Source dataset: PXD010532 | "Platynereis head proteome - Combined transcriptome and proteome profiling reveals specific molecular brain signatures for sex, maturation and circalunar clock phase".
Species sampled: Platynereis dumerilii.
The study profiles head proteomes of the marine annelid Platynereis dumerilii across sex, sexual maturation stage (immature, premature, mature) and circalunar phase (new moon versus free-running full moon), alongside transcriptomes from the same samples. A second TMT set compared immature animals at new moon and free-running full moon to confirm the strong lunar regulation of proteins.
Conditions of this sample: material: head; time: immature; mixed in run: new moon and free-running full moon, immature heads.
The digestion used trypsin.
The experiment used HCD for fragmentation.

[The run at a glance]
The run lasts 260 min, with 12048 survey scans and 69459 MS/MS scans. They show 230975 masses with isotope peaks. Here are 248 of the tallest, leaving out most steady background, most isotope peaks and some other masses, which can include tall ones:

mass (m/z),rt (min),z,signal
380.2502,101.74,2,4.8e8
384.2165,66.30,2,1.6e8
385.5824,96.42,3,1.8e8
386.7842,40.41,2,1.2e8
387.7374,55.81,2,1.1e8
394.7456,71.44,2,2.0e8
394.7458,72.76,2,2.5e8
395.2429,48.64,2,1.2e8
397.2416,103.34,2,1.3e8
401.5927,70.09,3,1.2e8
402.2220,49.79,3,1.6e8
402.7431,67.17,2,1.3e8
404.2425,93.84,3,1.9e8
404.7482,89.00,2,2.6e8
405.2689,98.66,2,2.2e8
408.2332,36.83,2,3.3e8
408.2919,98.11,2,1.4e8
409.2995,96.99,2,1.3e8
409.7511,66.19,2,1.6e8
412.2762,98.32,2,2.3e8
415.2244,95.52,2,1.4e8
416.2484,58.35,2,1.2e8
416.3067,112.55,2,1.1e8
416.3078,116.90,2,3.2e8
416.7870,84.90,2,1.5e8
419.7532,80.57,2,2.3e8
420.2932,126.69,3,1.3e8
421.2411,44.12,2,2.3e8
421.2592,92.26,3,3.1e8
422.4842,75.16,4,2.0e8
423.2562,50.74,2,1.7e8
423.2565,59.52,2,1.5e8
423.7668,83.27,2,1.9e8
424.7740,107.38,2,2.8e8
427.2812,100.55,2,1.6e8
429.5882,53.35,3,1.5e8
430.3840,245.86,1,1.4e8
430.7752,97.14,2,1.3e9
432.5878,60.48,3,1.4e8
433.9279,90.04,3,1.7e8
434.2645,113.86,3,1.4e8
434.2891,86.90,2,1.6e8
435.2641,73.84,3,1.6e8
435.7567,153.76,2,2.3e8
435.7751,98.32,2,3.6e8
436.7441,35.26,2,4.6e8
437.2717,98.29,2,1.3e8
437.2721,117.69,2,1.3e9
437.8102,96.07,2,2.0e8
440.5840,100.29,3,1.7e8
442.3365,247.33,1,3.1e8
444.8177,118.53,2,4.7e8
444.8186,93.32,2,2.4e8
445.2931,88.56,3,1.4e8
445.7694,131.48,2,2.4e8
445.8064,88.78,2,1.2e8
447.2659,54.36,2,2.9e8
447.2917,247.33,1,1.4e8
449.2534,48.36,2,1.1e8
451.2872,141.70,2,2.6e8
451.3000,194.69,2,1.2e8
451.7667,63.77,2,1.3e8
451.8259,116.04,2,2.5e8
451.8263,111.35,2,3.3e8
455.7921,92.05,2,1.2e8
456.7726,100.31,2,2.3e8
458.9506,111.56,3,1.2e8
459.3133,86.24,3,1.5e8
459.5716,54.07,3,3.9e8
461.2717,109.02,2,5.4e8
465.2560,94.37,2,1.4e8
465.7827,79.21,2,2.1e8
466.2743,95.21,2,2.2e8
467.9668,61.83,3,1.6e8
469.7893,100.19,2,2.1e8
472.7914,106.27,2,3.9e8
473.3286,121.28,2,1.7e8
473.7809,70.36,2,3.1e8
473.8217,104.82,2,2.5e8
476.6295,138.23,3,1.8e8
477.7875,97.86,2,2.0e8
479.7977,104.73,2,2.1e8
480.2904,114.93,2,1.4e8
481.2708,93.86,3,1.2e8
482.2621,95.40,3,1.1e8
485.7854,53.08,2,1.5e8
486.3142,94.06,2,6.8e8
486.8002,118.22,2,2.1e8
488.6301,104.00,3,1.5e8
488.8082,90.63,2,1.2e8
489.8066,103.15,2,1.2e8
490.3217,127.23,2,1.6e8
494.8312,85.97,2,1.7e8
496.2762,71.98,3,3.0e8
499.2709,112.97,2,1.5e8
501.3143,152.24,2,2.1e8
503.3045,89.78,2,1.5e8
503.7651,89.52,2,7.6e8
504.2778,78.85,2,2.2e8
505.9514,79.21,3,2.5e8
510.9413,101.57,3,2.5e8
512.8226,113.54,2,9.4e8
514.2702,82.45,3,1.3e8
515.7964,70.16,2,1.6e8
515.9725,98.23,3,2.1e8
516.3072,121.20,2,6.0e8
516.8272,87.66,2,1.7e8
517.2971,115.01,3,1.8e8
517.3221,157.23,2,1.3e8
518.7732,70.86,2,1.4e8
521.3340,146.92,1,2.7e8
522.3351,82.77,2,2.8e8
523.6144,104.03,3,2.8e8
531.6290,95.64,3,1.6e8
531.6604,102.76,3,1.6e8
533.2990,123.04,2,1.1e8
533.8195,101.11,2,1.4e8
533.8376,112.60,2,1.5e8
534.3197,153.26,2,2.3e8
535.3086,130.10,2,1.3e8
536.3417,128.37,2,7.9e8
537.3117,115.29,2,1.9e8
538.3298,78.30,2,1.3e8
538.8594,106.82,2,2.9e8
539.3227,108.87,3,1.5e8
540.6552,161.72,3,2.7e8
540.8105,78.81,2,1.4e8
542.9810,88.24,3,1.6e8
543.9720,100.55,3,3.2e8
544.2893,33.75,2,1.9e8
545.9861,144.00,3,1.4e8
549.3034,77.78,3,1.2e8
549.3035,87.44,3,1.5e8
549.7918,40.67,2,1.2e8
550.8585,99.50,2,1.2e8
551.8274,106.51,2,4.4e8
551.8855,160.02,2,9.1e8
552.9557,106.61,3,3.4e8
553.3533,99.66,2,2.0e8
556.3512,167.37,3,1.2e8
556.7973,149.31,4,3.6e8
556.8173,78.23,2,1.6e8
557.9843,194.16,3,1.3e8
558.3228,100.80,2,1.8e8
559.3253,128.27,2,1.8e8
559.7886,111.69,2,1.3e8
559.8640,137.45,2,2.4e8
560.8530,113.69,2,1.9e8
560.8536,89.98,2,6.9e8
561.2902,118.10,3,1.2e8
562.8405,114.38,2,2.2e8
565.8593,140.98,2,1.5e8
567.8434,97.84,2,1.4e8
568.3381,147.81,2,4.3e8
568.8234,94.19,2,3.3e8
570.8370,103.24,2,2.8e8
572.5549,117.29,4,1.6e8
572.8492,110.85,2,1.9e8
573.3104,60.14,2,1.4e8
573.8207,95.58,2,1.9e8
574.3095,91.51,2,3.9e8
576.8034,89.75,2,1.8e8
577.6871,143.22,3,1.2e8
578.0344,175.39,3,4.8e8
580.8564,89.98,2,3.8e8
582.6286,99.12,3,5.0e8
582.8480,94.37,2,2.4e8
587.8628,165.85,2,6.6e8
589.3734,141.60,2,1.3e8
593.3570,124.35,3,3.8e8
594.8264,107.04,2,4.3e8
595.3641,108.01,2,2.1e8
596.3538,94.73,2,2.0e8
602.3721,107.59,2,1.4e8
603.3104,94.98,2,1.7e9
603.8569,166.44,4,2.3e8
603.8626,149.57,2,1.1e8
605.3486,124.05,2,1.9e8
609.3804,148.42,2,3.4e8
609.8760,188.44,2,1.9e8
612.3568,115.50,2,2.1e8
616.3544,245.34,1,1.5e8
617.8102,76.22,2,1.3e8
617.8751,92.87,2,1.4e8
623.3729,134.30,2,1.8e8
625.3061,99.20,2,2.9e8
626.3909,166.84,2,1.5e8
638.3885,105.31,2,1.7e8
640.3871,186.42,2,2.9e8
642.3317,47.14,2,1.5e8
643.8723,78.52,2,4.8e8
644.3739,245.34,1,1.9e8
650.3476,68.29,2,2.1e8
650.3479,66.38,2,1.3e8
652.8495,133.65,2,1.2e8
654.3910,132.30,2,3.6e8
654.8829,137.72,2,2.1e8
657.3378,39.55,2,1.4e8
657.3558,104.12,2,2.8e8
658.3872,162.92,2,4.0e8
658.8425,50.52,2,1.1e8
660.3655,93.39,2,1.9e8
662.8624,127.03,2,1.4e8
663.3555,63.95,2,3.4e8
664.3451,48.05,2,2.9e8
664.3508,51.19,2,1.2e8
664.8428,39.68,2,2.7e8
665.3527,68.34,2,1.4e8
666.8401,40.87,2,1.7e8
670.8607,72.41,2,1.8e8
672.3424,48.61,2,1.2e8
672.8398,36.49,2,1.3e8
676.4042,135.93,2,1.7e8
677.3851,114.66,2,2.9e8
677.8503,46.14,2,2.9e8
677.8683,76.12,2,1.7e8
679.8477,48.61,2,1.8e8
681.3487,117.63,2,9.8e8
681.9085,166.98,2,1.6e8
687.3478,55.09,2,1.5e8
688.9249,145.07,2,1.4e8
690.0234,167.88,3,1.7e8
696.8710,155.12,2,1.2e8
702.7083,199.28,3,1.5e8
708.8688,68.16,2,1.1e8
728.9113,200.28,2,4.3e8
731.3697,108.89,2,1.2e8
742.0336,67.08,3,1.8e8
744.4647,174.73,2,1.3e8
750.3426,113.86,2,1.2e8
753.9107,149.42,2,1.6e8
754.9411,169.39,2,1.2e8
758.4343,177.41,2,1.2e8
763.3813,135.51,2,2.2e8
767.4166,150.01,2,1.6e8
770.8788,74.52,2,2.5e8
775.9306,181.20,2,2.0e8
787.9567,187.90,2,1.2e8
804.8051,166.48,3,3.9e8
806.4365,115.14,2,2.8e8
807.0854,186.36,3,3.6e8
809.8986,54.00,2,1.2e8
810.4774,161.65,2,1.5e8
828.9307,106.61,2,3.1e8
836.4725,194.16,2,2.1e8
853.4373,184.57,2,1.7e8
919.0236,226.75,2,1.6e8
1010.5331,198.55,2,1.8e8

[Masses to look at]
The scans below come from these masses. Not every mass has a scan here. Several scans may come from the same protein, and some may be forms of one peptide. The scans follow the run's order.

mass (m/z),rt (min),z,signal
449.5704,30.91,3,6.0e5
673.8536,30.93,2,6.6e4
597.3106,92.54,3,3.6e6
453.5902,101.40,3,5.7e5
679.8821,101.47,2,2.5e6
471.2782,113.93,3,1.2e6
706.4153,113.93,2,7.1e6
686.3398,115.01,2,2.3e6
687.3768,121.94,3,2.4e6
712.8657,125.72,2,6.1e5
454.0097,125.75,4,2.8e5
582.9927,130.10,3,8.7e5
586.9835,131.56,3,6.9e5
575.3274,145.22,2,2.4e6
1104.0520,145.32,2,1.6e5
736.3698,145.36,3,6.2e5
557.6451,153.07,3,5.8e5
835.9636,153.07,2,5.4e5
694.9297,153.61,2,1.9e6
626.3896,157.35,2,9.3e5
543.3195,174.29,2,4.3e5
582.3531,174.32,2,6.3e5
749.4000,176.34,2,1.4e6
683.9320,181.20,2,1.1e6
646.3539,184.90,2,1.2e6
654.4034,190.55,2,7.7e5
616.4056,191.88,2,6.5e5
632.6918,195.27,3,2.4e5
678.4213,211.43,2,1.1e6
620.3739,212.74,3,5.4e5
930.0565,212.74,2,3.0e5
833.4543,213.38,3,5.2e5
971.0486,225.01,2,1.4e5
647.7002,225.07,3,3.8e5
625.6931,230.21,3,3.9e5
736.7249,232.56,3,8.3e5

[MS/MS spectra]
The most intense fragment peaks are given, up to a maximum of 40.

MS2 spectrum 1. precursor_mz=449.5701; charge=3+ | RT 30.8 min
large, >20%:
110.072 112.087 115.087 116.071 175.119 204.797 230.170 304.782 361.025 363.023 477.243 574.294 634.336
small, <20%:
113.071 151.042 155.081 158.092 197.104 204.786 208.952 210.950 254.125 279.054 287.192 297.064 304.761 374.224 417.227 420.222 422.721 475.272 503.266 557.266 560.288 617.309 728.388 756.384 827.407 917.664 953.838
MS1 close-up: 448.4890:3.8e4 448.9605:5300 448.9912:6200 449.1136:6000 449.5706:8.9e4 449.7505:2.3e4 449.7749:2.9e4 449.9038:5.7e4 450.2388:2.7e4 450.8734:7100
Proposed peptide: (+229.16)-GSEGGRPGSGTR - very strong, 99%
Ion assignments: 112.087 is imm. R-NH3; 158.092 is y1-NH3+; 175.119 is y1+; 230.170 is whole tag; 287.192 is b1+; 374.224 is b2+; 420.222 is y4+; 422.721 is y9++; 475.272 is a3+; 477.243 is y5+; 503.266 is b3+; 557.266 is y6-NH3+; 560.288 is b4+; 574.294 is y6+; 617.309 is b5+; 756.384 is b6-NH3+; 827.407 is y9-NH3+

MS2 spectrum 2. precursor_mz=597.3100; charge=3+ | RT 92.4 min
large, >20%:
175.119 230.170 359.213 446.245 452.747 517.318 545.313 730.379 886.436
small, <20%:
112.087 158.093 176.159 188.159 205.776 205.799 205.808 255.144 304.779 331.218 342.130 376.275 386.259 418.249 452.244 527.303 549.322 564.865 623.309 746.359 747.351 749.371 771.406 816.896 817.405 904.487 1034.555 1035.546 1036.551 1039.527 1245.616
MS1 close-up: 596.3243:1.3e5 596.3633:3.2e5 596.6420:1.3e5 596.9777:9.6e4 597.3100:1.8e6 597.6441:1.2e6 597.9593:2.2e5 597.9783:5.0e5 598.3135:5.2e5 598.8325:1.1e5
Proposed peptide: (+229.16)-ESVPEDPK(+229.16)C(+57.02)DR - very strong, 99%
Ion assignments: 112.087 is imm. R-NH3; 158.093 is y1-NH3+; 175.119 is y1+; 230.170 is whole tag; 331.218 is a1+; 342.130 is int. PED; 359.213 is b1+; 418.249 is a2+; 446.245 is b2+; 452.747 is y5++; 517.318 is a3+; 527.303 is b3-H2O+; 545.313 is b3+; 623.309 is y8++; 730.379 is int. DPK(+229.16)C(+57.02); 771.406 is b5+; 886.436 is b6+; 904.487 is y5+; 1245.616 is y8+

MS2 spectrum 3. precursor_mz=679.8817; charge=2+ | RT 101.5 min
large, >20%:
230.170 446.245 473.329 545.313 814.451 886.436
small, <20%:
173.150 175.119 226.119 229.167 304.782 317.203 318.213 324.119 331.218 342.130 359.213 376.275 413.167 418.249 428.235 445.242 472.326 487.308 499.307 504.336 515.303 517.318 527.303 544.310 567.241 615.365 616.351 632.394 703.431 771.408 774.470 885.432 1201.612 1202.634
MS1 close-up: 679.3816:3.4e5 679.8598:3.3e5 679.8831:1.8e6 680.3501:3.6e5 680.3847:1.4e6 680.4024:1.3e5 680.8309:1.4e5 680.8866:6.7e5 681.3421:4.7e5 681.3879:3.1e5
Against scan 2, the neutral mass is about 431.16 Da lighter. Recurring here: that scan's b1+, b2+, b3+, b5+ and b6+. Shifted by that mass: scan 2's y5+ to 473.329 (y2+ here), y8+ to 814.451 (y5+ here).
Proposed peptide: (+229.16)-ESVPEDPK(+229.16) - very strong, 99%
Ion assignments: 230.170 is whole tag; 324.119 is int. PED-H2O; 331.218 is a1+; 342.130 is int. PED; 359.213 is b1+; 376.275 is y1+; 418.249 is a2+; 428.235 is b2-H2O+; 446.245 is b2+; 473.329 is y2+; 517.318 is a3+; 527.303 is b3-H2O+; 545.313 is b3+; 771.408 is b5+; 814.451 is y5+; 886.436 is b6+

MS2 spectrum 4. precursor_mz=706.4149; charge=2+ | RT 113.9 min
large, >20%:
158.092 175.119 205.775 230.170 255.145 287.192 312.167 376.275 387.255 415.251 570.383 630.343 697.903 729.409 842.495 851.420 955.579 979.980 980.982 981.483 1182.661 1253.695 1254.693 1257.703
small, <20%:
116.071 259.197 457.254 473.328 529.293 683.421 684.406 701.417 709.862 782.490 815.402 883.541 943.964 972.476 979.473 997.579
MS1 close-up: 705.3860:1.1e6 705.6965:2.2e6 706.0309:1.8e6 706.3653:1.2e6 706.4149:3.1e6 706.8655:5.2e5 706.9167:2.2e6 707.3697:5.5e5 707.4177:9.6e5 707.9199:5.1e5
Proposed peptide: (+229.16)-GQNTVLIQGPR - very strong, 99%
Ion assignments: 158.092 is y1-NH3+; 175.119 is y1+; 230.170 is whole tag; 255.145 is y2-NH3+; 259.197 is a1+; 287.192 is b1+; 312.167 is y3-NH3+; 387.255 is a2+; 415.251 is b2+; 457.254 is y4+; 529.293 is b3+; 630.343 is b4+; 683.421 is y6+; 697.903 is prec-NH3++; 701.417 is a5+; 729.409 is b5+; 782.490 is y7+; 842.495 is b6+; 883.541 is y8+; 955.579 is b7+; 997.579 is y9+

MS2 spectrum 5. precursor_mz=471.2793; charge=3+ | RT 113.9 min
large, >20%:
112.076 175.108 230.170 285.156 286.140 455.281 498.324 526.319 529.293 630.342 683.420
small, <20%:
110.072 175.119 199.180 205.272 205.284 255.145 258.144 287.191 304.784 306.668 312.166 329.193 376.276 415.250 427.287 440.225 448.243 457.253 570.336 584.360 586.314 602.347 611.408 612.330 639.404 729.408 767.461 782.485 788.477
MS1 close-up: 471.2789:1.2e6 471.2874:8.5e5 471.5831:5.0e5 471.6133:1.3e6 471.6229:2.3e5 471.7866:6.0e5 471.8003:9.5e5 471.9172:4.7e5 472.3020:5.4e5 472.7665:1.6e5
Same neutral mass as scan 4, in a different charge state and at about the same time. The peaks in common include that scan's b2+, b3+, b4+, b5+, y1+, y4+, y6+ and y7+.
Proposed peptide: (+229.16)-GQNTVLIQGPR - very strong, 99%
Ion assignments: 175.119 is y1+; 230.170 is whole tag; 255.145 is y2-NH3+; 287.191 is b1+; 312.166 is y3-NH3+; 329.193 is y3+; 415.250 is b2+; 440.225 is y4-NH3+; 457.253 is y4+; 529.293 is b3+; 570.336 is y5+; 602.347 is a4+; 612.330 is b4-H2O+; 630.342 is b4+; 683.420 is y6+; 729.408 is b5+; 782.485 is y7+

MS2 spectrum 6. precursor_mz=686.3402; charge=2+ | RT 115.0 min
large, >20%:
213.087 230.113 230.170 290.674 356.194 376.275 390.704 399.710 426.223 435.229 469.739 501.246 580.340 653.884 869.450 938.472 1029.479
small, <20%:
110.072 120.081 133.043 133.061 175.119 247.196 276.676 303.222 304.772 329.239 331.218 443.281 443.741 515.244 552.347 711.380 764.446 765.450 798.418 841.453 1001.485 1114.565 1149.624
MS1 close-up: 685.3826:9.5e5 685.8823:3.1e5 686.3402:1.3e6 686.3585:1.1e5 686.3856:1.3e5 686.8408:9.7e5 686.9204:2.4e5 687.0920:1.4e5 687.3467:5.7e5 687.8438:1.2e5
Proposed peptide: (+229.16)-VNHMSAC(+57.02)IPN - very strong, 99%
Ion assignments: 110.072 is imm. H; 133.043 is imm. C(cam); 133.061 is y1+; 213.087 is y2-NH3+; 230.113 is y2+; 230.170 is whole tag; 329.239 is b1+; 390.704 is b5-H2O++; 399.710 is b5++; 426.223 is b6-H2O++; 435.229 is b6++; 443.281 is b2+; 515.244 is b7++; 552.347 is a3+; 580.340 is b3+; 711.380 is b4+; 798.418 is b5+; 841.453 is a6+; 869.450 is b6+; 1001.485 is a7+; 1029.479 is b7+

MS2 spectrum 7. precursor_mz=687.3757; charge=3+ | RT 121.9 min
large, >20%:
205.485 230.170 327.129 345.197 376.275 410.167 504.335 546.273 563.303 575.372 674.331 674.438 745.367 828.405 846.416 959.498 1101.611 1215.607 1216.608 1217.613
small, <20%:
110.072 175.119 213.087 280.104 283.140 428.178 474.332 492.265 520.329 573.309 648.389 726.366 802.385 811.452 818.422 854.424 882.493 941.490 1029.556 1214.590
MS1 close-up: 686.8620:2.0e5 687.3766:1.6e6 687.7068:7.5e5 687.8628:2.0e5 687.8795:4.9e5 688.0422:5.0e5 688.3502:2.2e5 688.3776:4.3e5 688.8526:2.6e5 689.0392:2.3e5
Proposed peptide: (+229.16)-NSDQATLPDNTVAQK(+229.16) - very strong, 99%
Ion assignments: 213.087 is int. PD; 230.170 is whole tag; 327.129 is int. PDN; 376.275 is y1+; 428.178 is int. PDNT; 504.335 is y2+; 546.273 is b3+; 575.372 is y3+; 674.331 is b4+; 674.438 is y4+; 745.367 is b5+; 818.422 is a6+; 828.405 is b6-H2O+; 846.416 is b6+; 941.490 is b7-H2O+; 959.498 is b7+; 1101.611 is y8+

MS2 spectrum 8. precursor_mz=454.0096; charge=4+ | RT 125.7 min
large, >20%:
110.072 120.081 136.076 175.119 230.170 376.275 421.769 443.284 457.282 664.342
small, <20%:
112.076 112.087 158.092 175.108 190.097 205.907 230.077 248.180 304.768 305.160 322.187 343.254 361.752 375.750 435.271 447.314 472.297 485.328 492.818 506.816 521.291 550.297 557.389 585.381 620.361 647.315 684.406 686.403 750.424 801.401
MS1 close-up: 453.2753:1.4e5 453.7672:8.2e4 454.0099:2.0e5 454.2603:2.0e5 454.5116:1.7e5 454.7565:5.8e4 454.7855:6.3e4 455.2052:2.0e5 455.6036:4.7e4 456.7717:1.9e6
Proposed peptide: (+229.16)-K(+229.16)YYVHNDIFR - very strong, 99%
Ion assignments: 110.072 is imm. H; 112.087 is imm. R-NH3; 120.081 is imm. F; 136.076 is imm. Y; 158.092 is y1-NH3+; 175.119 is y1+; 230.077 is int. ND; 230.170 is whole tag; 305.160 is y2-NH3+; 322.187 is y2+; 375.750 is b2++; 435.271 is y3+; 457.282 is b3++; 506.816 is b4++; 550.297 is y4+; 647.315 is y5-NH3+; 664.342 is y5+; 801.401 is y6+

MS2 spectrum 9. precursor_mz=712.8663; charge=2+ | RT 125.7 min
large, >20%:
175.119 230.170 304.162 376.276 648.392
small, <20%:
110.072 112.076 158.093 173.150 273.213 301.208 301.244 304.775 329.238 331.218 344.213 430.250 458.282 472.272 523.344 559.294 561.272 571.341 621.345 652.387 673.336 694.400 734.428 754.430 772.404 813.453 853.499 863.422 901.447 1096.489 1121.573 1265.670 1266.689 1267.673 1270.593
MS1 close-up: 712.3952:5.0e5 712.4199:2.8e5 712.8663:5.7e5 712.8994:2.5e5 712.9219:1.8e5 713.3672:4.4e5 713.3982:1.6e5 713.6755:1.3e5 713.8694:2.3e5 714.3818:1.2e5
Proposed peptide: (+229.16)-VEYLSNADER - very strong, 99%
Ion assignments: 158.093 is y1-NH3+; 175.119 is y1+; 230.170 is whole tag; 301.244 is a1+; 304.162 is y2+; 329.238 is b1+; 458.282 is b2+; 621.345 is b3+; 734.428 is b4+; 1096.489 is y9+; 1121.573 is b8+

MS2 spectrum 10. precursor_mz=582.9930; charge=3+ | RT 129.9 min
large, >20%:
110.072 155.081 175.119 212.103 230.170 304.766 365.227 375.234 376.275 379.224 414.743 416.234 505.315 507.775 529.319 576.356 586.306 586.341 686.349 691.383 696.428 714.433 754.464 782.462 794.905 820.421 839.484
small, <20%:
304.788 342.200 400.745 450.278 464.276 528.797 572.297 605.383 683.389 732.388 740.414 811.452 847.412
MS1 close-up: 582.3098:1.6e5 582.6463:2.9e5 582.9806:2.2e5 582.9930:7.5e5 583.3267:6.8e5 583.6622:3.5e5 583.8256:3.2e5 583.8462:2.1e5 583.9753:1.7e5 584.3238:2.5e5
Proposed peptide: (+229.16)-LREEGPADWSK(+229.16) with an M+1 precursor - weak, 40%
Ion assignments: 230.170 is whole tag; 376.275 is y1+; 379.224 is b4++; 740.414 is b4-NH3+

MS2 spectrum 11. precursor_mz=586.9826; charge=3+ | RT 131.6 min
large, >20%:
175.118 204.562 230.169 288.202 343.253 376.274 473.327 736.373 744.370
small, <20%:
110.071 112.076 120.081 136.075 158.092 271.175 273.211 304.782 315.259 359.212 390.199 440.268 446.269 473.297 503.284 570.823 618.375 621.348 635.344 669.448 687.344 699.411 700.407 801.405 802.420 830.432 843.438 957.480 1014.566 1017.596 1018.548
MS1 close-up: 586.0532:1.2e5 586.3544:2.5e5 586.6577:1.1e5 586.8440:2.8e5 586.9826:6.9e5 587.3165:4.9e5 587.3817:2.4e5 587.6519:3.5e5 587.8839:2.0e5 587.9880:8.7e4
Proposed peptide: (+229.16)-K(+229.16)YEFNESDLR - strong, 90%
Ion assignments: 120.081 is imm. F; 136.075 is imm. Y; 158.092 is y1-NH3+; 175.118 is y1+; 230.169 is whole tag; 271.175 is y2-NH3+; 288.202 is y2+; 440.268 is b3++; 570.823 is b5++; 635.344 is b6++; 736.373 is b8++

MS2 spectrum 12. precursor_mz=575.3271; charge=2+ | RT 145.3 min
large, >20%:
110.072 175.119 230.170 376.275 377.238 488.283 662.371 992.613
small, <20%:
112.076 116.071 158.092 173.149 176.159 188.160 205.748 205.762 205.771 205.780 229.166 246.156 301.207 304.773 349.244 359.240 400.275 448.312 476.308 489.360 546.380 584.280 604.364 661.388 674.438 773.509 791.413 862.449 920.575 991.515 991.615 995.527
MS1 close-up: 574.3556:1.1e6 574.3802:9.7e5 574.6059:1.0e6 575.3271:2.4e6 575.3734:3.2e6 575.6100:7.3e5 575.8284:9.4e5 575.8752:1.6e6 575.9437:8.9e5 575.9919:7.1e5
Proposed peptide: (+229.16)-AVFDEAIR - very strong, 99%
Ion assignments: 158.092 is y1-NH3+; 175.119 is y1+; 230.170 is whole tag; 301.207 is b1+; 359.240 is y3+; 400.275 is b2+; 488.283 is y4+; 662.371 is b4+; 791.413 is b5+; 862.449 is b6+

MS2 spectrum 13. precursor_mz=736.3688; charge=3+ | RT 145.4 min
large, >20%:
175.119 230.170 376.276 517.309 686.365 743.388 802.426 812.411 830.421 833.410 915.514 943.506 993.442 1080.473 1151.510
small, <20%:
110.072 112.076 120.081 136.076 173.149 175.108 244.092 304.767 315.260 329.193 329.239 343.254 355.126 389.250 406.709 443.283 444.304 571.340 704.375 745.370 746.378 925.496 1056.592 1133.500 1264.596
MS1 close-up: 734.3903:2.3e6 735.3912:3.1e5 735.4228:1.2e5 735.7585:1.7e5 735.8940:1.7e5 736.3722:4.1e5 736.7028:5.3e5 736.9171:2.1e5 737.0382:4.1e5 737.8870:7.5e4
Proposed peptide: (+229.16)-VNQDGSLLASC(+57.02)SNDQTLR - very strong, 99%
Ion assignments: 175.119 is y1+; 230.170 is whole tag; 244.092 is int. QD; 329.239 is b1+; 389.250 is y3+; 443.283 is b2+; 517.309 is y4+; 571.340 is b3+; 686.365 is b4+; 743.388 is b5+; 746.378 is y6+; 802.426 is a6+; 812.411 is b6-H2O+; 830.421 is b6+; 833.410 is y7+; 915.514 is a7+; 925.496 is b7-H2O+; 943.506 is b7+; 993.442 is y8+; 1056.592 is b8+; 1080.473 is y9+; 1133.500 is y10-H2O+; 1151.510 is y10+; 1264.596 is y11+

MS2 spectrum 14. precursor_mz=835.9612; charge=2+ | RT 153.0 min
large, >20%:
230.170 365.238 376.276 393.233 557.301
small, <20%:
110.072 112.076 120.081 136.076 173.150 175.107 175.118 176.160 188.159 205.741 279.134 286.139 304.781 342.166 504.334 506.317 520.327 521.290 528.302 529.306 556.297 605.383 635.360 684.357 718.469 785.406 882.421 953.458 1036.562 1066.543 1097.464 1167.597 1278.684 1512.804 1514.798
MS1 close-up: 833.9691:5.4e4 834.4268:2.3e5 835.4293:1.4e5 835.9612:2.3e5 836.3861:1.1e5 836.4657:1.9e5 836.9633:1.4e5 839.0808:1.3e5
Proposed peptide: (+229.16)-YLEC(+57.02)SALTQK(+229.16) - very strong, 99%
Ion assignments: 136.076 is imm. Y; 230.170 is whole tag; 365.238 is a1+; 376.276 is y1+; 393.233 is b1+; 504.334 is y2+; 506.317 is b2+; 605.383 is y3+; 635.360 is b3+; 718.469 is y4+; 882.421 is b5+; 953.458 is b6+; 1036.562 is y7+; 1066.543 is b7+; 1167.597 is b8+; 1278.684 is y9+

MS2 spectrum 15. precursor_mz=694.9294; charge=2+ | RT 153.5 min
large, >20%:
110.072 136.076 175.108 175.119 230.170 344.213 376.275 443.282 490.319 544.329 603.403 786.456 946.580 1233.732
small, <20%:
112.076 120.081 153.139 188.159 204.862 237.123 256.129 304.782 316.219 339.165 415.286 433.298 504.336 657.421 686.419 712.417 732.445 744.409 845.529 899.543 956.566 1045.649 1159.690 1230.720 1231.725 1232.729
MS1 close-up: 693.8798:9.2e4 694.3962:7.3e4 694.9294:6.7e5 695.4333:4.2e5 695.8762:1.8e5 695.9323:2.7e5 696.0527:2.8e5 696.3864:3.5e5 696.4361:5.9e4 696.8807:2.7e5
Proposed peptide: (+229.16)-NVTLELGGK(+229.16) - very strong, 99%
Ion assignments: 230.170 is whole tag; 316.219 is a1+; 344.213 is b1+; 376.275 is y1+; 415.286 is a2+; 433.298 is y2+; 443.282 is b2+; 490.319 is y3+; 544.329 is b3+; 603.403 is y4+; 686.419 is prec-NH3++; 732.445 is y5+; 786.456 is b5+; 845.529 is y6+; 899.543 is b6+; 946.580 is y7+; 956.566 is b7+; 1045.649 is y8+

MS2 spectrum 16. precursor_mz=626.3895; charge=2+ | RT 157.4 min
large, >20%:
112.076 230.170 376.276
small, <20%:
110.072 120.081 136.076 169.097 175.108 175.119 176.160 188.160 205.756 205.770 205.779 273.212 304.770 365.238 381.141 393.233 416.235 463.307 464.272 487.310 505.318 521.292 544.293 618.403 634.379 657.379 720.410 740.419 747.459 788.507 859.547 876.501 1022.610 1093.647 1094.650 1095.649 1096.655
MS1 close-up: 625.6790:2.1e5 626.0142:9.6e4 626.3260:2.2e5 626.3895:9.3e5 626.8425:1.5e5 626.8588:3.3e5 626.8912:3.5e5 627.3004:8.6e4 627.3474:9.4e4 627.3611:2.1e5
Proposed peptide: (+229.16)-YAGLLEK(+229.16) - very strong, 98%
Ion assignments: 136.076 is imm. Y; 230.170 is whole tag; 365.238 is a1+; 376.276 is y1+; 393.233 is b1+; 464.272 is b2+; 487.310 is y2-H2O+; 505.318 is y2+; 521.292 is b3+; 618.403 is y3+; 634.379 is b4+; 747.459 is b5+; 788.507 is y5+; 859.547 is y6+; 876.501 is b6+

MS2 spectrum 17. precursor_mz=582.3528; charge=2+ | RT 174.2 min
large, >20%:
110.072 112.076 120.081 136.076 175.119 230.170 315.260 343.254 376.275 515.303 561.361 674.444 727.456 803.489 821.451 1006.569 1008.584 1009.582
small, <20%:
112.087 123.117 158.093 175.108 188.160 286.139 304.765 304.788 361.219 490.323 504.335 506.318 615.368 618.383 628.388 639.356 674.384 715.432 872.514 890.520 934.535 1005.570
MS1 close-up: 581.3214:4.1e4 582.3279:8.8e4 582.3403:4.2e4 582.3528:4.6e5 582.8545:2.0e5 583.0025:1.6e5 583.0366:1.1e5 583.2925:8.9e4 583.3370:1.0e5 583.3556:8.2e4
Proposed peptide: (+229.16)-IFAIESVR - very strong, 99%
Ion assignments: 112.087 is imm. R-NH3; 120.081 is imm. F; 158.093 is y1-NH3+; 175.119 is y1+; 230.170 is whole tag; 315.260 is a1+; 343.254 is b1+; 361.219 is y3+; 490.323 is b2+; 561.361 is b3+; 674.384 is y6+; 674.444 is b4+; 803.489 is b5+; 821.451 is y7+; 872.514 is b6-H2O+; 890.520 is b6+

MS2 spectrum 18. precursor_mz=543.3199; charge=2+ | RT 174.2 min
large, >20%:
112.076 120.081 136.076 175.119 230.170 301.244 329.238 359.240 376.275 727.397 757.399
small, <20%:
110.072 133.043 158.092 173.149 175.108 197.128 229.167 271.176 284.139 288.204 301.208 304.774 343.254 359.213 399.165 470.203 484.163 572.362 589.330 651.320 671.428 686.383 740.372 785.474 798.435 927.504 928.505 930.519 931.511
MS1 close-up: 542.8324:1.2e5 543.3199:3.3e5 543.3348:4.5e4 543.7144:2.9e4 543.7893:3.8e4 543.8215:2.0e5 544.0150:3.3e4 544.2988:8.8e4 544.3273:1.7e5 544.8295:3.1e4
Proposed peptide: (+229.16)-VPWDALR - strong, 90%
Ion assignments: 158.092 is y1-NH3+; 175.119 is y1+; 230.170 is whole tag; 271.176 is y2-NH3+; 284.139 is int. PW; 288.204 is y2+; 301.244 is a1+; 329.238 is b1+; 359.240 is y3+; 399.165 is int. PWD; 470.203 is int. PWDA; 727.397 is b4+; 740.372 is y6-NH3+; 757.399 is y6+; 798.435 is b5+

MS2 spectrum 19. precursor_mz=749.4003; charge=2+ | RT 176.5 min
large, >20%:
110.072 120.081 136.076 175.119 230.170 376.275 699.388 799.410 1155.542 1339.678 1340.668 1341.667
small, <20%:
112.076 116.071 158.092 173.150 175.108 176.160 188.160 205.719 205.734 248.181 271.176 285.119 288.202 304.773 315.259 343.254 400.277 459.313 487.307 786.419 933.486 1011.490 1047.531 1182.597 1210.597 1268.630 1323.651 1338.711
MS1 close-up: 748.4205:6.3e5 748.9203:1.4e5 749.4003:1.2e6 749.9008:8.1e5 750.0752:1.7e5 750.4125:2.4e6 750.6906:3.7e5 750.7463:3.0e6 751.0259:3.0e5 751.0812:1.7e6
Proposed peptide: (+229.16)-LGSPDSFNYLR - very strong, 99%
Ion assignments: 120.081 is imm. F; 136.076 is imm. Y; 158.092 is y1-NH3+; 175.119 is y1+; 230.170 is whole tag; 271.176 is y2-NH3+; 288.202 is y2+; 315.259 is a1+; 343.254 is b1+; 400.277 is b2+; 459.313 is a3+; 487.307 is b3+; 699.388 is b5+; 786.419 is b6+; 799.410 is y6+; 933.486 is b7+; 1011.490 is y8+; 1047.531 is b8+; 1155.542 is y10+; 1182.597 is a9+; 1210.597 is b9+

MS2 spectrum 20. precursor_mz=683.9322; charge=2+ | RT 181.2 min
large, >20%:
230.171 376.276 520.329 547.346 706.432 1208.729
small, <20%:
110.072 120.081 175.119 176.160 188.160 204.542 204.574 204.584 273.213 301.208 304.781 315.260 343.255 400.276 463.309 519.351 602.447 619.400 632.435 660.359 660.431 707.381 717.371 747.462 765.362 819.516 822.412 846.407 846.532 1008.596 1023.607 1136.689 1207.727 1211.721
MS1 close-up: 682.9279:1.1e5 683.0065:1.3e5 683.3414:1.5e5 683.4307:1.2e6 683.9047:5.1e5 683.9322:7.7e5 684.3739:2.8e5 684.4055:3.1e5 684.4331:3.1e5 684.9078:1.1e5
Proposed peptide: (+229.16)-LGFISVGSK(+229.16) with an M+1 precursor - very strong, 99%
Ion assignments: 120.081 is imm. F; 230.171 is whole tag; 315.260 is a1+; 343.255 is b1+; 376.276 is y1+; 400.276 is b2+; 463.309 is y2+; 519.351 is a3+; 520.329 is y3+; 547.346 is b3+; 619.400 is y4+; 632.435 is a4+; 660.431 is b4+; 706.432 is y5+; 747.462 is b5+; 819.516 is y6+; 846.532 is b6+; 1023.607 is y8+

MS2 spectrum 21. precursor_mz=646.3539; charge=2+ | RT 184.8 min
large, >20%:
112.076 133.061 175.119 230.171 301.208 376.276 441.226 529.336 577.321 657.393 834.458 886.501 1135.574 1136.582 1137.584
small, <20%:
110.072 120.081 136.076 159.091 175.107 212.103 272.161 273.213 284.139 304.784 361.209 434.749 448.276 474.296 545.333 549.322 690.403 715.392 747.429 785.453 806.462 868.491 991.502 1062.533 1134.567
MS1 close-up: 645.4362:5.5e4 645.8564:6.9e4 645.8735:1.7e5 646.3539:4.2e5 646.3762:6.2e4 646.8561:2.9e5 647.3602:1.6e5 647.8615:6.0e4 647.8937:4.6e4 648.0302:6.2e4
Proposed peptide: (+229.16)-AFELGSPWR - very strong, 99%
Ion assignments: 120.081 is imm. F; 159.091 is imm. W; 175.119 is y1+; 230.171 is whole tag; 273.213 is a1+; 301.208 is b1+; 441.226 is y3-NH3+; 448.276 is b2+; 549.322 is a3+; 577.321 is b3+; 690.403 is b4+; 715.392 is y6+; 747.429 is b5+; 806.462 is a6+; 834.458 is b6+; 991.502 is y8+

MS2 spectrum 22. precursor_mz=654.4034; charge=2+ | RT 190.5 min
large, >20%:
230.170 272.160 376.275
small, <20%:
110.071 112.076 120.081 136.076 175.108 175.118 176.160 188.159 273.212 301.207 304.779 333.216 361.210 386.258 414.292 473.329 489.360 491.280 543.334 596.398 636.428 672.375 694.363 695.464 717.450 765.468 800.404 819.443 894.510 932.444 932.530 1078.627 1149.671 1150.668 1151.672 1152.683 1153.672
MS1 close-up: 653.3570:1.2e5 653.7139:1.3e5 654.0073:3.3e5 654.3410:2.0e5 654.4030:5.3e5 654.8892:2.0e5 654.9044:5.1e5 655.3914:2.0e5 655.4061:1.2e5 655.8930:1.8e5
Proposed peptide: (+229.16)-ALEEFLK(+229.16) - very strong, 99%
Ion assignments: 120.081 is imm. F; 230.170 is whole tag; 273.212 is a1+; 301.207 is b1+; 376.275 is y1+; 414.292 is b2+; 489.360 is y2+; 543.334 is b3+; 636.428 is y3+; 672.375 is b4+; 765.468 is y4+; 819.443 is b5+; 894.510 is y5+; 932.530 is b6+

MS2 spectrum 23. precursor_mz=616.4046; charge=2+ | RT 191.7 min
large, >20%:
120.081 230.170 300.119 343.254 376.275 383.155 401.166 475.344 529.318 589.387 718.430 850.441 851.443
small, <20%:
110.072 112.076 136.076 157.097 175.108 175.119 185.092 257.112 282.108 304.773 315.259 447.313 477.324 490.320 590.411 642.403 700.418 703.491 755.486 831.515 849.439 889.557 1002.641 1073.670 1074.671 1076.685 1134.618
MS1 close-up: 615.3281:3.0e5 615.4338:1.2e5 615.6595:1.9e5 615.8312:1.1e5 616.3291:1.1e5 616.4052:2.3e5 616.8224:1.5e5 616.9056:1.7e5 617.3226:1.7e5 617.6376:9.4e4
Proposed peptide: (+229.16)-LADLLTK(+229.16) - very strong, 98%
Ion assignments: 230.170 is whole tag; 315.259 is a1+; 343.254 is b1+; 376.275 is y1+; 477.324 is y2+; 529.318 is b3+; 590.411 is y3+; 642.403 is b4+; 703.491 is y4+; 755.486 is b5+; 889.557 is y6+

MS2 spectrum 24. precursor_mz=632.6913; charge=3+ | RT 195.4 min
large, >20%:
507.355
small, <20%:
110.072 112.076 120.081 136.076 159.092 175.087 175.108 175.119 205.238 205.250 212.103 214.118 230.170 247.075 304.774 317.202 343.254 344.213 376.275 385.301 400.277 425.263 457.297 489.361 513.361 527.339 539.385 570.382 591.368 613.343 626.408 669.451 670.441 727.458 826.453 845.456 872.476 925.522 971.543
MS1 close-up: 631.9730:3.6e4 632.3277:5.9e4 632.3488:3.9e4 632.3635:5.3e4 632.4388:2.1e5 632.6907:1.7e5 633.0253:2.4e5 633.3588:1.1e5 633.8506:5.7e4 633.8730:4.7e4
Proposed peptide: (+229.16)-SPLVMDVVNVPNVQR - very strong, 99%
Ion assignments: 175.119 is y1+; 230.170 is whole tag; 317.202 is b1+; 527.339 is b3+; 613.343 is y5+; 626.408 is b4+; 826.453 is y7+; 872.476 is b6+; 925.522 is y8+; 971.543 is b7+

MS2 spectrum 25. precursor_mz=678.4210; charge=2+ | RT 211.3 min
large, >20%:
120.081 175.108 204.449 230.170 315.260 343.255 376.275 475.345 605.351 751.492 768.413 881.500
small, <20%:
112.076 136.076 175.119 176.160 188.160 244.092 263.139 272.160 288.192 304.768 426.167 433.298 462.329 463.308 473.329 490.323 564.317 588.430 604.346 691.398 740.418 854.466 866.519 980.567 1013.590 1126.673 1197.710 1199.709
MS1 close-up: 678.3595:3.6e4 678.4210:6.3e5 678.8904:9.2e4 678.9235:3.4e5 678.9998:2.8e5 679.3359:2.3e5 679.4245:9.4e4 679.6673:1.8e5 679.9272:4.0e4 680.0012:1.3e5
Proposed peptide: (+229.16)-LFDYIVK(+229.16) - very strong, 99%
Ion assignments: 120.081 is imm. F; 136.076 is imm. Y; 230.170 is whole tag; 315.260 is a1+; 343.255 is b1+; 376.275 is y1+; 426.167 is int. FDY; 462.329 is a2+; 475.345 is y2+; 490.323 is b2+; 588.430 is y3+; 605.351 is b3+; 740.418 is a4+; 751.492 is y4+; 768.413 is b4+; 866.519 is y5+; 881.500 is b5+; 980.567 is b6+; 1013.590 is y6+

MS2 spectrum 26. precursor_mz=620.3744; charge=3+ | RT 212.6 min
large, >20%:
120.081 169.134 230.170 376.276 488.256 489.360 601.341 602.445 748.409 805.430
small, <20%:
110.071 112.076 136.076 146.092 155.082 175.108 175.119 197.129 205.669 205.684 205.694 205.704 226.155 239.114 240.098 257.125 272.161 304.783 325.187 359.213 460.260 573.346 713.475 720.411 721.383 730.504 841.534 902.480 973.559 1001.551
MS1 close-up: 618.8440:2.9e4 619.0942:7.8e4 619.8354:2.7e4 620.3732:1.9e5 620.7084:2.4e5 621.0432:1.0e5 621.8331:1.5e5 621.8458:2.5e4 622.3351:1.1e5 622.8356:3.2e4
Proposed peptide: (+229.16)-EEIFGPVQQIIK(+229.16) - very strong, 99%
Ion assignments: 120.081 is imm. F; 155.082 is int. GP; 169.134 is int. PV-CO; 197.129 is int. PV; 230.170 is whole tag; 257.125 is int. QQ; 325.187 is int. PVQ; 359.213 is b1+; 376.276 is y1+; 460.260 is a2+; 488.256 is b2+; 489.360 is y2+; 573.346 is a3+; 601.341 is b3+; 602.445 is y3+; 713.475 is y4-NH3+; 720.411 is a4+; 730.504 is y4+; 748.409 is b4+; 805.430 is b5+; 841.534 is y5-NH3+; 902.480 is b6+; 973.559 is a7+; 1001.551 is b7+

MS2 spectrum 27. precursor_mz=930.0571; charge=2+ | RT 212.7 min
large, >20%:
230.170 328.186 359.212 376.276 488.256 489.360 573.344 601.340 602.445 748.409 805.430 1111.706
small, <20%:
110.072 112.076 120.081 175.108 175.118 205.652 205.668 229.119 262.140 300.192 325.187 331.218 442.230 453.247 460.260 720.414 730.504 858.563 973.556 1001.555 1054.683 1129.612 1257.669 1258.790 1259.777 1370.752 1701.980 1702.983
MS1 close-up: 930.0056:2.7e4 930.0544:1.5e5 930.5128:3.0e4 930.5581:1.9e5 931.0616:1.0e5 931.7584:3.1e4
Same neutral mass as scan 26, in a different charge state and at about the same time. The peaks in common include scan 26's b3+, b4+, b5+, b7+, y1+, y2+, y3+ and y4+.
Proposed peptide: (+229.16)-EEIFGPVQQIIK(+229.16) - very strong, 99%
Ion assignments: 120.081 is imm. F; 230.170 is whole tag; 325.187 is int. PVQ; 331.218 is a1+; 359.212 is b1+; 376.276 is y1+; 453.247 is int. PVQQ; 460.260 is a2+; 488.256 is b2+; 489.360 is y2+; 573.344 is a3+; 601.340 is b3+; 602.445 is y3+; 720.414 is a4+; 730.504 is y4+; 748.409 is b4+; 805.430 is b5+; 858.563 is y5+; 973.556 is a7+; 1001.555 is b7+; 1054.683 is y7+; 1111.706 is y8+; 1129.612 is b8+; 1257.669 is b9+; 1370.752 is b10+

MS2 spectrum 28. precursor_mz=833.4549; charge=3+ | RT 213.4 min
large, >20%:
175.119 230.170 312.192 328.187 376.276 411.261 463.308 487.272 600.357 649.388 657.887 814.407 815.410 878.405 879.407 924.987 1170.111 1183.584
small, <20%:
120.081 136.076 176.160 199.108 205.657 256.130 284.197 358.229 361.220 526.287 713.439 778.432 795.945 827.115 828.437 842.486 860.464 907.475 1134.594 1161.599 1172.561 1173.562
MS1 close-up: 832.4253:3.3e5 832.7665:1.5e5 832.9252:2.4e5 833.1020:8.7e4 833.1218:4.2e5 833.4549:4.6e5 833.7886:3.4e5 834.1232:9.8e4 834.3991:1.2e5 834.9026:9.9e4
Proposed peptide: (+229.16)-GAEILEK(+229.16)DFEEEWSK(+229.16) with an M+1 precursor - very strong, 99%
Ion assignments: 120.081 is imm. F; 230.170 is whole tag; 358.229 is b2+; 376.276 is y1+; 463.308 is y2+; 487.272 is b3+; 600.357 is b4+; 649.388 is y3+; 657.887 is b8++; 713.439 is b5+; 778.432 is y4+; 795.945 is b10++; 827.115 is prec-H2O+++; 828.437 is y9++; 842.486 is b6+; 860.464 is b11++; 907.475 is y5+; 924.987 is b12++; 1183.584 is y7+

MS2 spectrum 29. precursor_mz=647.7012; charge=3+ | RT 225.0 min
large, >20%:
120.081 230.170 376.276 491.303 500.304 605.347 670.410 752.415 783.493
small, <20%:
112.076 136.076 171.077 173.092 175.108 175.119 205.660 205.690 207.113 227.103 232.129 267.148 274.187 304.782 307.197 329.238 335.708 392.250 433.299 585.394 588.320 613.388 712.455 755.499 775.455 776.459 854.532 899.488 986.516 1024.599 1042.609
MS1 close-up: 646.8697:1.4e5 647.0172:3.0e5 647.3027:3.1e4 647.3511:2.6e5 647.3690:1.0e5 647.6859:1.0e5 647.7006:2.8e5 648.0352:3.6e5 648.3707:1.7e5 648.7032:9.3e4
Proposed peptide: (+229.16)-VGNLGLATSFFNDK(+229.16) - very strong, 99%
Ion assignments: 120.081 is imm. F; 173.092 is int. AT; 230.170 is whole tag; 329.238 is b1+; 376.276 is y1+; 491.303 is y2+; 500.304 is b3+; 585.394 is a4+; 588.320 is y3-NH3+; 605.347 is y3+; 613.388 is b4+; 670.410 is b5+; 752.415 is y4+; 755.499 is a6+; 783.493 is b6+; 854.532 is b7+; 899.488 is y5+; 986.516 is y6+; 1024.599 is b9-H2O+; 1042.609 is b9+

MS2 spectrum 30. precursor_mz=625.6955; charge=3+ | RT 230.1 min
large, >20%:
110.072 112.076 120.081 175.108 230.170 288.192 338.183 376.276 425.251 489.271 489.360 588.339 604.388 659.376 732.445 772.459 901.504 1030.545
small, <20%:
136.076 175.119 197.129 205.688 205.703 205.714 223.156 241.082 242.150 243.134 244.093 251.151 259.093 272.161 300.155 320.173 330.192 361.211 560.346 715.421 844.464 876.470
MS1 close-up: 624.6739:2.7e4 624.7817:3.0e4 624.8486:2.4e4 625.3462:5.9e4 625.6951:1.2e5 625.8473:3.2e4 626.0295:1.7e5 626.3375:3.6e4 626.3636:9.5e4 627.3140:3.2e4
Proposed peptide: (+229.16)-MQVAIEELQDLK(+229.16) - very strong, 99%
Ion assignments: 230.170 is whole tag; 241.082 is int. EE-H2O; 242.150 is int. LQ; 243.134 is int. IE; 244.093 is int. QD; 259.093 is int. EE; 361.211 is b1+; 376.276 is y1+; 489.271 is b2+; 489.360 is y2+; 560.346 is a3+; 588.339 is b3+; 604.388 is y3+; 659.376 is b4+; 715.421 is y4-NH3+; 732.445 is y4+; 772.459 is b5+; 901.504 is b6+; 1030.545 is b7+

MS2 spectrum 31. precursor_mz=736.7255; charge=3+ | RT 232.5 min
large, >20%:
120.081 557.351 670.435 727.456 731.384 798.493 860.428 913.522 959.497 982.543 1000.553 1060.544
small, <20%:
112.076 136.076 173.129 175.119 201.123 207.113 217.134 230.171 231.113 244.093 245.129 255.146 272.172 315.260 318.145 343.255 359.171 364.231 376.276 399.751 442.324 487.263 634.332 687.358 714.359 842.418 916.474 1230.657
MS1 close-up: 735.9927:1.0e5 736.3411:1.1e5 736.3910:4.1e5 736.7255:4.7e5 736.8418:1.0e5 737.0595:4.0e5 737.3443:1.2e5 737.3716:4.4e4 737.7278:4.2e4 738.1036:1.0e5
Proposed peptide: (+229.16)-IVDLGADSFTVEPFNTPR with an M+1 precursor - very strong, 99%
Ion assignments: 120.081 is imm. F; 173.129 is int. TV-CO; 175.119 is y1+; 201.123 is int. TV; 217.134 is int. PF-CO; 230.171 is whole tag; 244.093 is int. GAD; 245.129 is int. PF; 255.146 is y2-NH3+; 272.172 is y2+; 315.260 is a1+; 343.255 is b1+; 359.171 is int. PFN; 442.324 is b2+; 487.263 is y4+; 557.351 is b3+; 634.332 is y5+; 670.435 is b4+; 714.359 is y6-NH3+; 727.456 is b5+; 731.384 is y6+; 798.493 is b6+; 842.418 is y7-H2O+; 860.428 is y7+; 913.522 is b7+; 959.497 is y8+; 982.543 is b8-H2O+; 1000.553 is b8+; 1060.544 is y9+; 1230.657 is b10-H2O+

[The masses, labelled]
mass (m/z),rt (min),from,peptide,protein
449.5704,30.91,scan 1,(+229.16)-GSEGGRPGSGTR,Ras-GTPase-activating protein-binding-like protein (A0AAT9PXD0)
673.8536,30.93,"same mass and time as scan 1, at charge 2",(+229.16)-GSEGGRPGSGTR,Ras-GTPase-activating protein-binding-like protein (A0AAT9PXD0)
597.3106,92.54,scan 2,(+229.16)-ESVPEDPK(+229.16)C(+57.02)DR,Uncharacterized protein (A4VB22)
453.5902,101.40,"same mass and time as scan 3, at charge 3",(+229.16)-ESVPEDPK(+229.16),Uncharacterized protein (A4VB22)
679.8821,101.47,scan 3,(+229.16)-ESVPEDPK(+229.16),Uncharacterized protein (A4VB22)
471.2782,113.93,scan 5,(+229.16)-GQNTVLIQGPR,Large ribosomal subunit protein uL15/eL18 domain-containing protein (A4VB15)
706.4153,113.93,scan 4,(+229.16)-GQNTVLIQGPR,Large ribosomal subunit protein uL15/eL18 domain-containing protein (A4VB15)
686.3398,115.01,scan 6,(+229.16)-VNHMSAC(+57.02)IPN,Prohormone-3 neuropeptide (V5TCE1)
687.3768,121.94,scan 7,(+229.16)-NSDQATLPDNTVAQK(+229.16),Myosin heavy chain 10-like protein (A0A8F2Z1J7)
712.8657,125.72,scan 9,(+229.16)-VEYLSNADER,"Dynein heavy chain, cytoplasmic (A0A2H5BFC0)"
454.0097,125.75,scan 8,(+229.16)-K(+229.16)YYVHNDIFR,Ras-GTPase-activating protein-binding-like protein (A0AAT9PXD0)
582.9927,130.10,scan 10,(+229.16)-LREEGPADWSK(+229.16) with an M+1 precursor (only a guess),"RNA helicase (Q4JEZ9), if the peptide is right"
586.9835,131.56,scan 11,(+229.16)-K(+229.16)YEFNESDLR,"Dynein heavy chain, cytoplasmic (A0A2H5BFC0)"
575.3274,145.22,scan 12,(+229.16)-AVFDEAIR,rac
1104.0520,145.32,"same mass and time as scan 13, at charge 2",(+229.16)-VNQDGSLLASC(+57.02)SNDQTLR,Lissencephaly-1 homolog (A0A2H5BFC3)
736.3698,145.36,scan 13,(+229.16)-VNQDGSLLASC(+57.02)SNDQTLR,Lissencephaly-1 homolog (A0A2H5BFC3)
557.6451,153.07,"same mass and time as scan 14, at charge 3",(+229.16)-YLEC(+57.02)SALTQK(+229.16),rac
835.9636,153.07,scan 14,(+229.16)-YLEC(+57.02)SALTQK(+229.16),rac
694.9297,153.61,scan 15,(+229.16)-NVTLELGGK(+229.16),Aldehyde dehydrogenase 1 (A0A2R4A6S3)
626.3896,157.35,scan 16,(+229.16)-YAGLLEK(+229.16),Lissencephaly-1 homolog (A0A2H5BFC3)
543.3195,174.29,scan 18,(+229.16)-VPWDALR,"Dynein heavy chain, cytoplasmic (A0A2H5BFC0)"
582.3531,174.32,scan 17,(+229.16)-IFAIESVR,"Dynein heavy chain, cytoplasmic (A0A2H5BFC0)"
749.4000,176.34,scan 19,(+229.16)-LGSPDSFNYLR,Myosin (A0A023PNK0)
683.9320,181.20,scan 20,(+229.16)-LGFISVGSK(+229.16) with an M+1 precursor,Myosin (A0A023PNK0)
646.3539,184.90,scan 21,(+229.16)-AFELGSPWR,Aldehyde dehydrogenase 1 (A0A2R4A6S3)
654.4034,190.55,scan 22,(+229.16)-ALEEFLK(+229.16),"Dynein heavy chain, cytoplasmic (A0A2H5BFC0)"
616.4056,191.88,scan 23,(+229.16)-LADLLTK(+229.16),"Dynein heavy chain, cytoplasmic (A0A2H5BFC0)"
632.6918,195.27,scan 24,(+229.16)-SPLVMDVVNVPNVQR,"Dynein heavy chain, cytoplasmic (A0A2H5BFC0)"
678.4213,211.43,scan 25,(+229.16)-LFDYIVK(+229.16),Myosin (A0A023PNK0)
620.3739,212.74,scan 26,(+229.16)-EEIFGPVQQIIK(+229.16),Aldehyde dehydrogenase 1 (A0A2R4A6S3)
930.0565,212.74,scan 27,(+229.16)-EEIFGPVQQIIK(+229.16),Aldehyde dehydrogenase 1 (A0A2R4A6S3)
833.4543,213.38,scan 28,(+229.16)-GAEILEK(+229.16)DFEEEWSK(+229.16) with an M+1 precursor,Myosin (A0A023PNK0)
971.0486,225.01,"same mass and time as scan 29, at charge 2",(+229.16)-VGNLGLATSFFNDK(+229.16),RNA helicase (Q4JEZ9)
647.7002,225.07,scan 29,(+229.16)-VGNLGLATSFFNDK(+229.16),RNA helicase (Q4JEZ9)
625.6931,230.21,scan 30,(+229.16)-MQVAIEELQDLK(+229.16),"Dynein heavy chain, cytoplasmic (A0A2H5BFC0)"
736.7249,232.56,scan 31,(+229.16)-IVDLGADSFTVEPFNTPR with an M+1 precursor,Myosin (A0A023PNK0)

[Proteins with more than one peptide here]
- Scans 1 and 8: 2 peptides of Ras-GTPase-activating protein-binding-like protein (A0AAT9PXD0, Platynereis dumerilii). These scans cover residues 121-130 and 418-429 of its 485 residues.
- Scans 2 and 3: 2 peptides of Uncharacterized protein (A4VB22, Platynereis dumerilii). These scans cover residues 42-52 of its 82 residues.
- Scans 9, 11, 17, 18, 22, 23, 24 and 30: 8 peptides of Dynein heavy chain, cytoplasmic (A0A2H5BFC0, Platynereis dumerilii). These scans cover residues 711-718, 1316-1327, 1455-1461, 1582-1596, 1601-1607, 3544-3553, 4211-4220 and 4245-4251 of its 4664 residues.
- Scans 12 and 14: 2 peptides of Rac GTPase protein (rac, I7K141, Platynereis dumerilii). These scans cover residues 154-163 and 167-174 of its 192 residues.
- Scans 13 and 16: 2 peptides of Lissencephaly-1 homolog (A0A2H5BFC3, Platynereis dumerilii). These scans cover residues 45-51 and 241-258 of its 409 residues.
- Scans 15, 21, 26 and 27: 3 peptides of Aldehyde dehydrogenase 1 (A0A2R4A6S3, Platynereis dumerilii). These scans cover residues 66-74, 260-268 and 394-405 of its 496 residues.
- Scans 19, 20, 25, 28 and 31: 5 peptides of Myosin (A0A023PNK0, Platynereis dumerilii). These scans cover residues 21-38, 266-276, 433-439, 641-649 and 1200-1214 of its 1241 residues.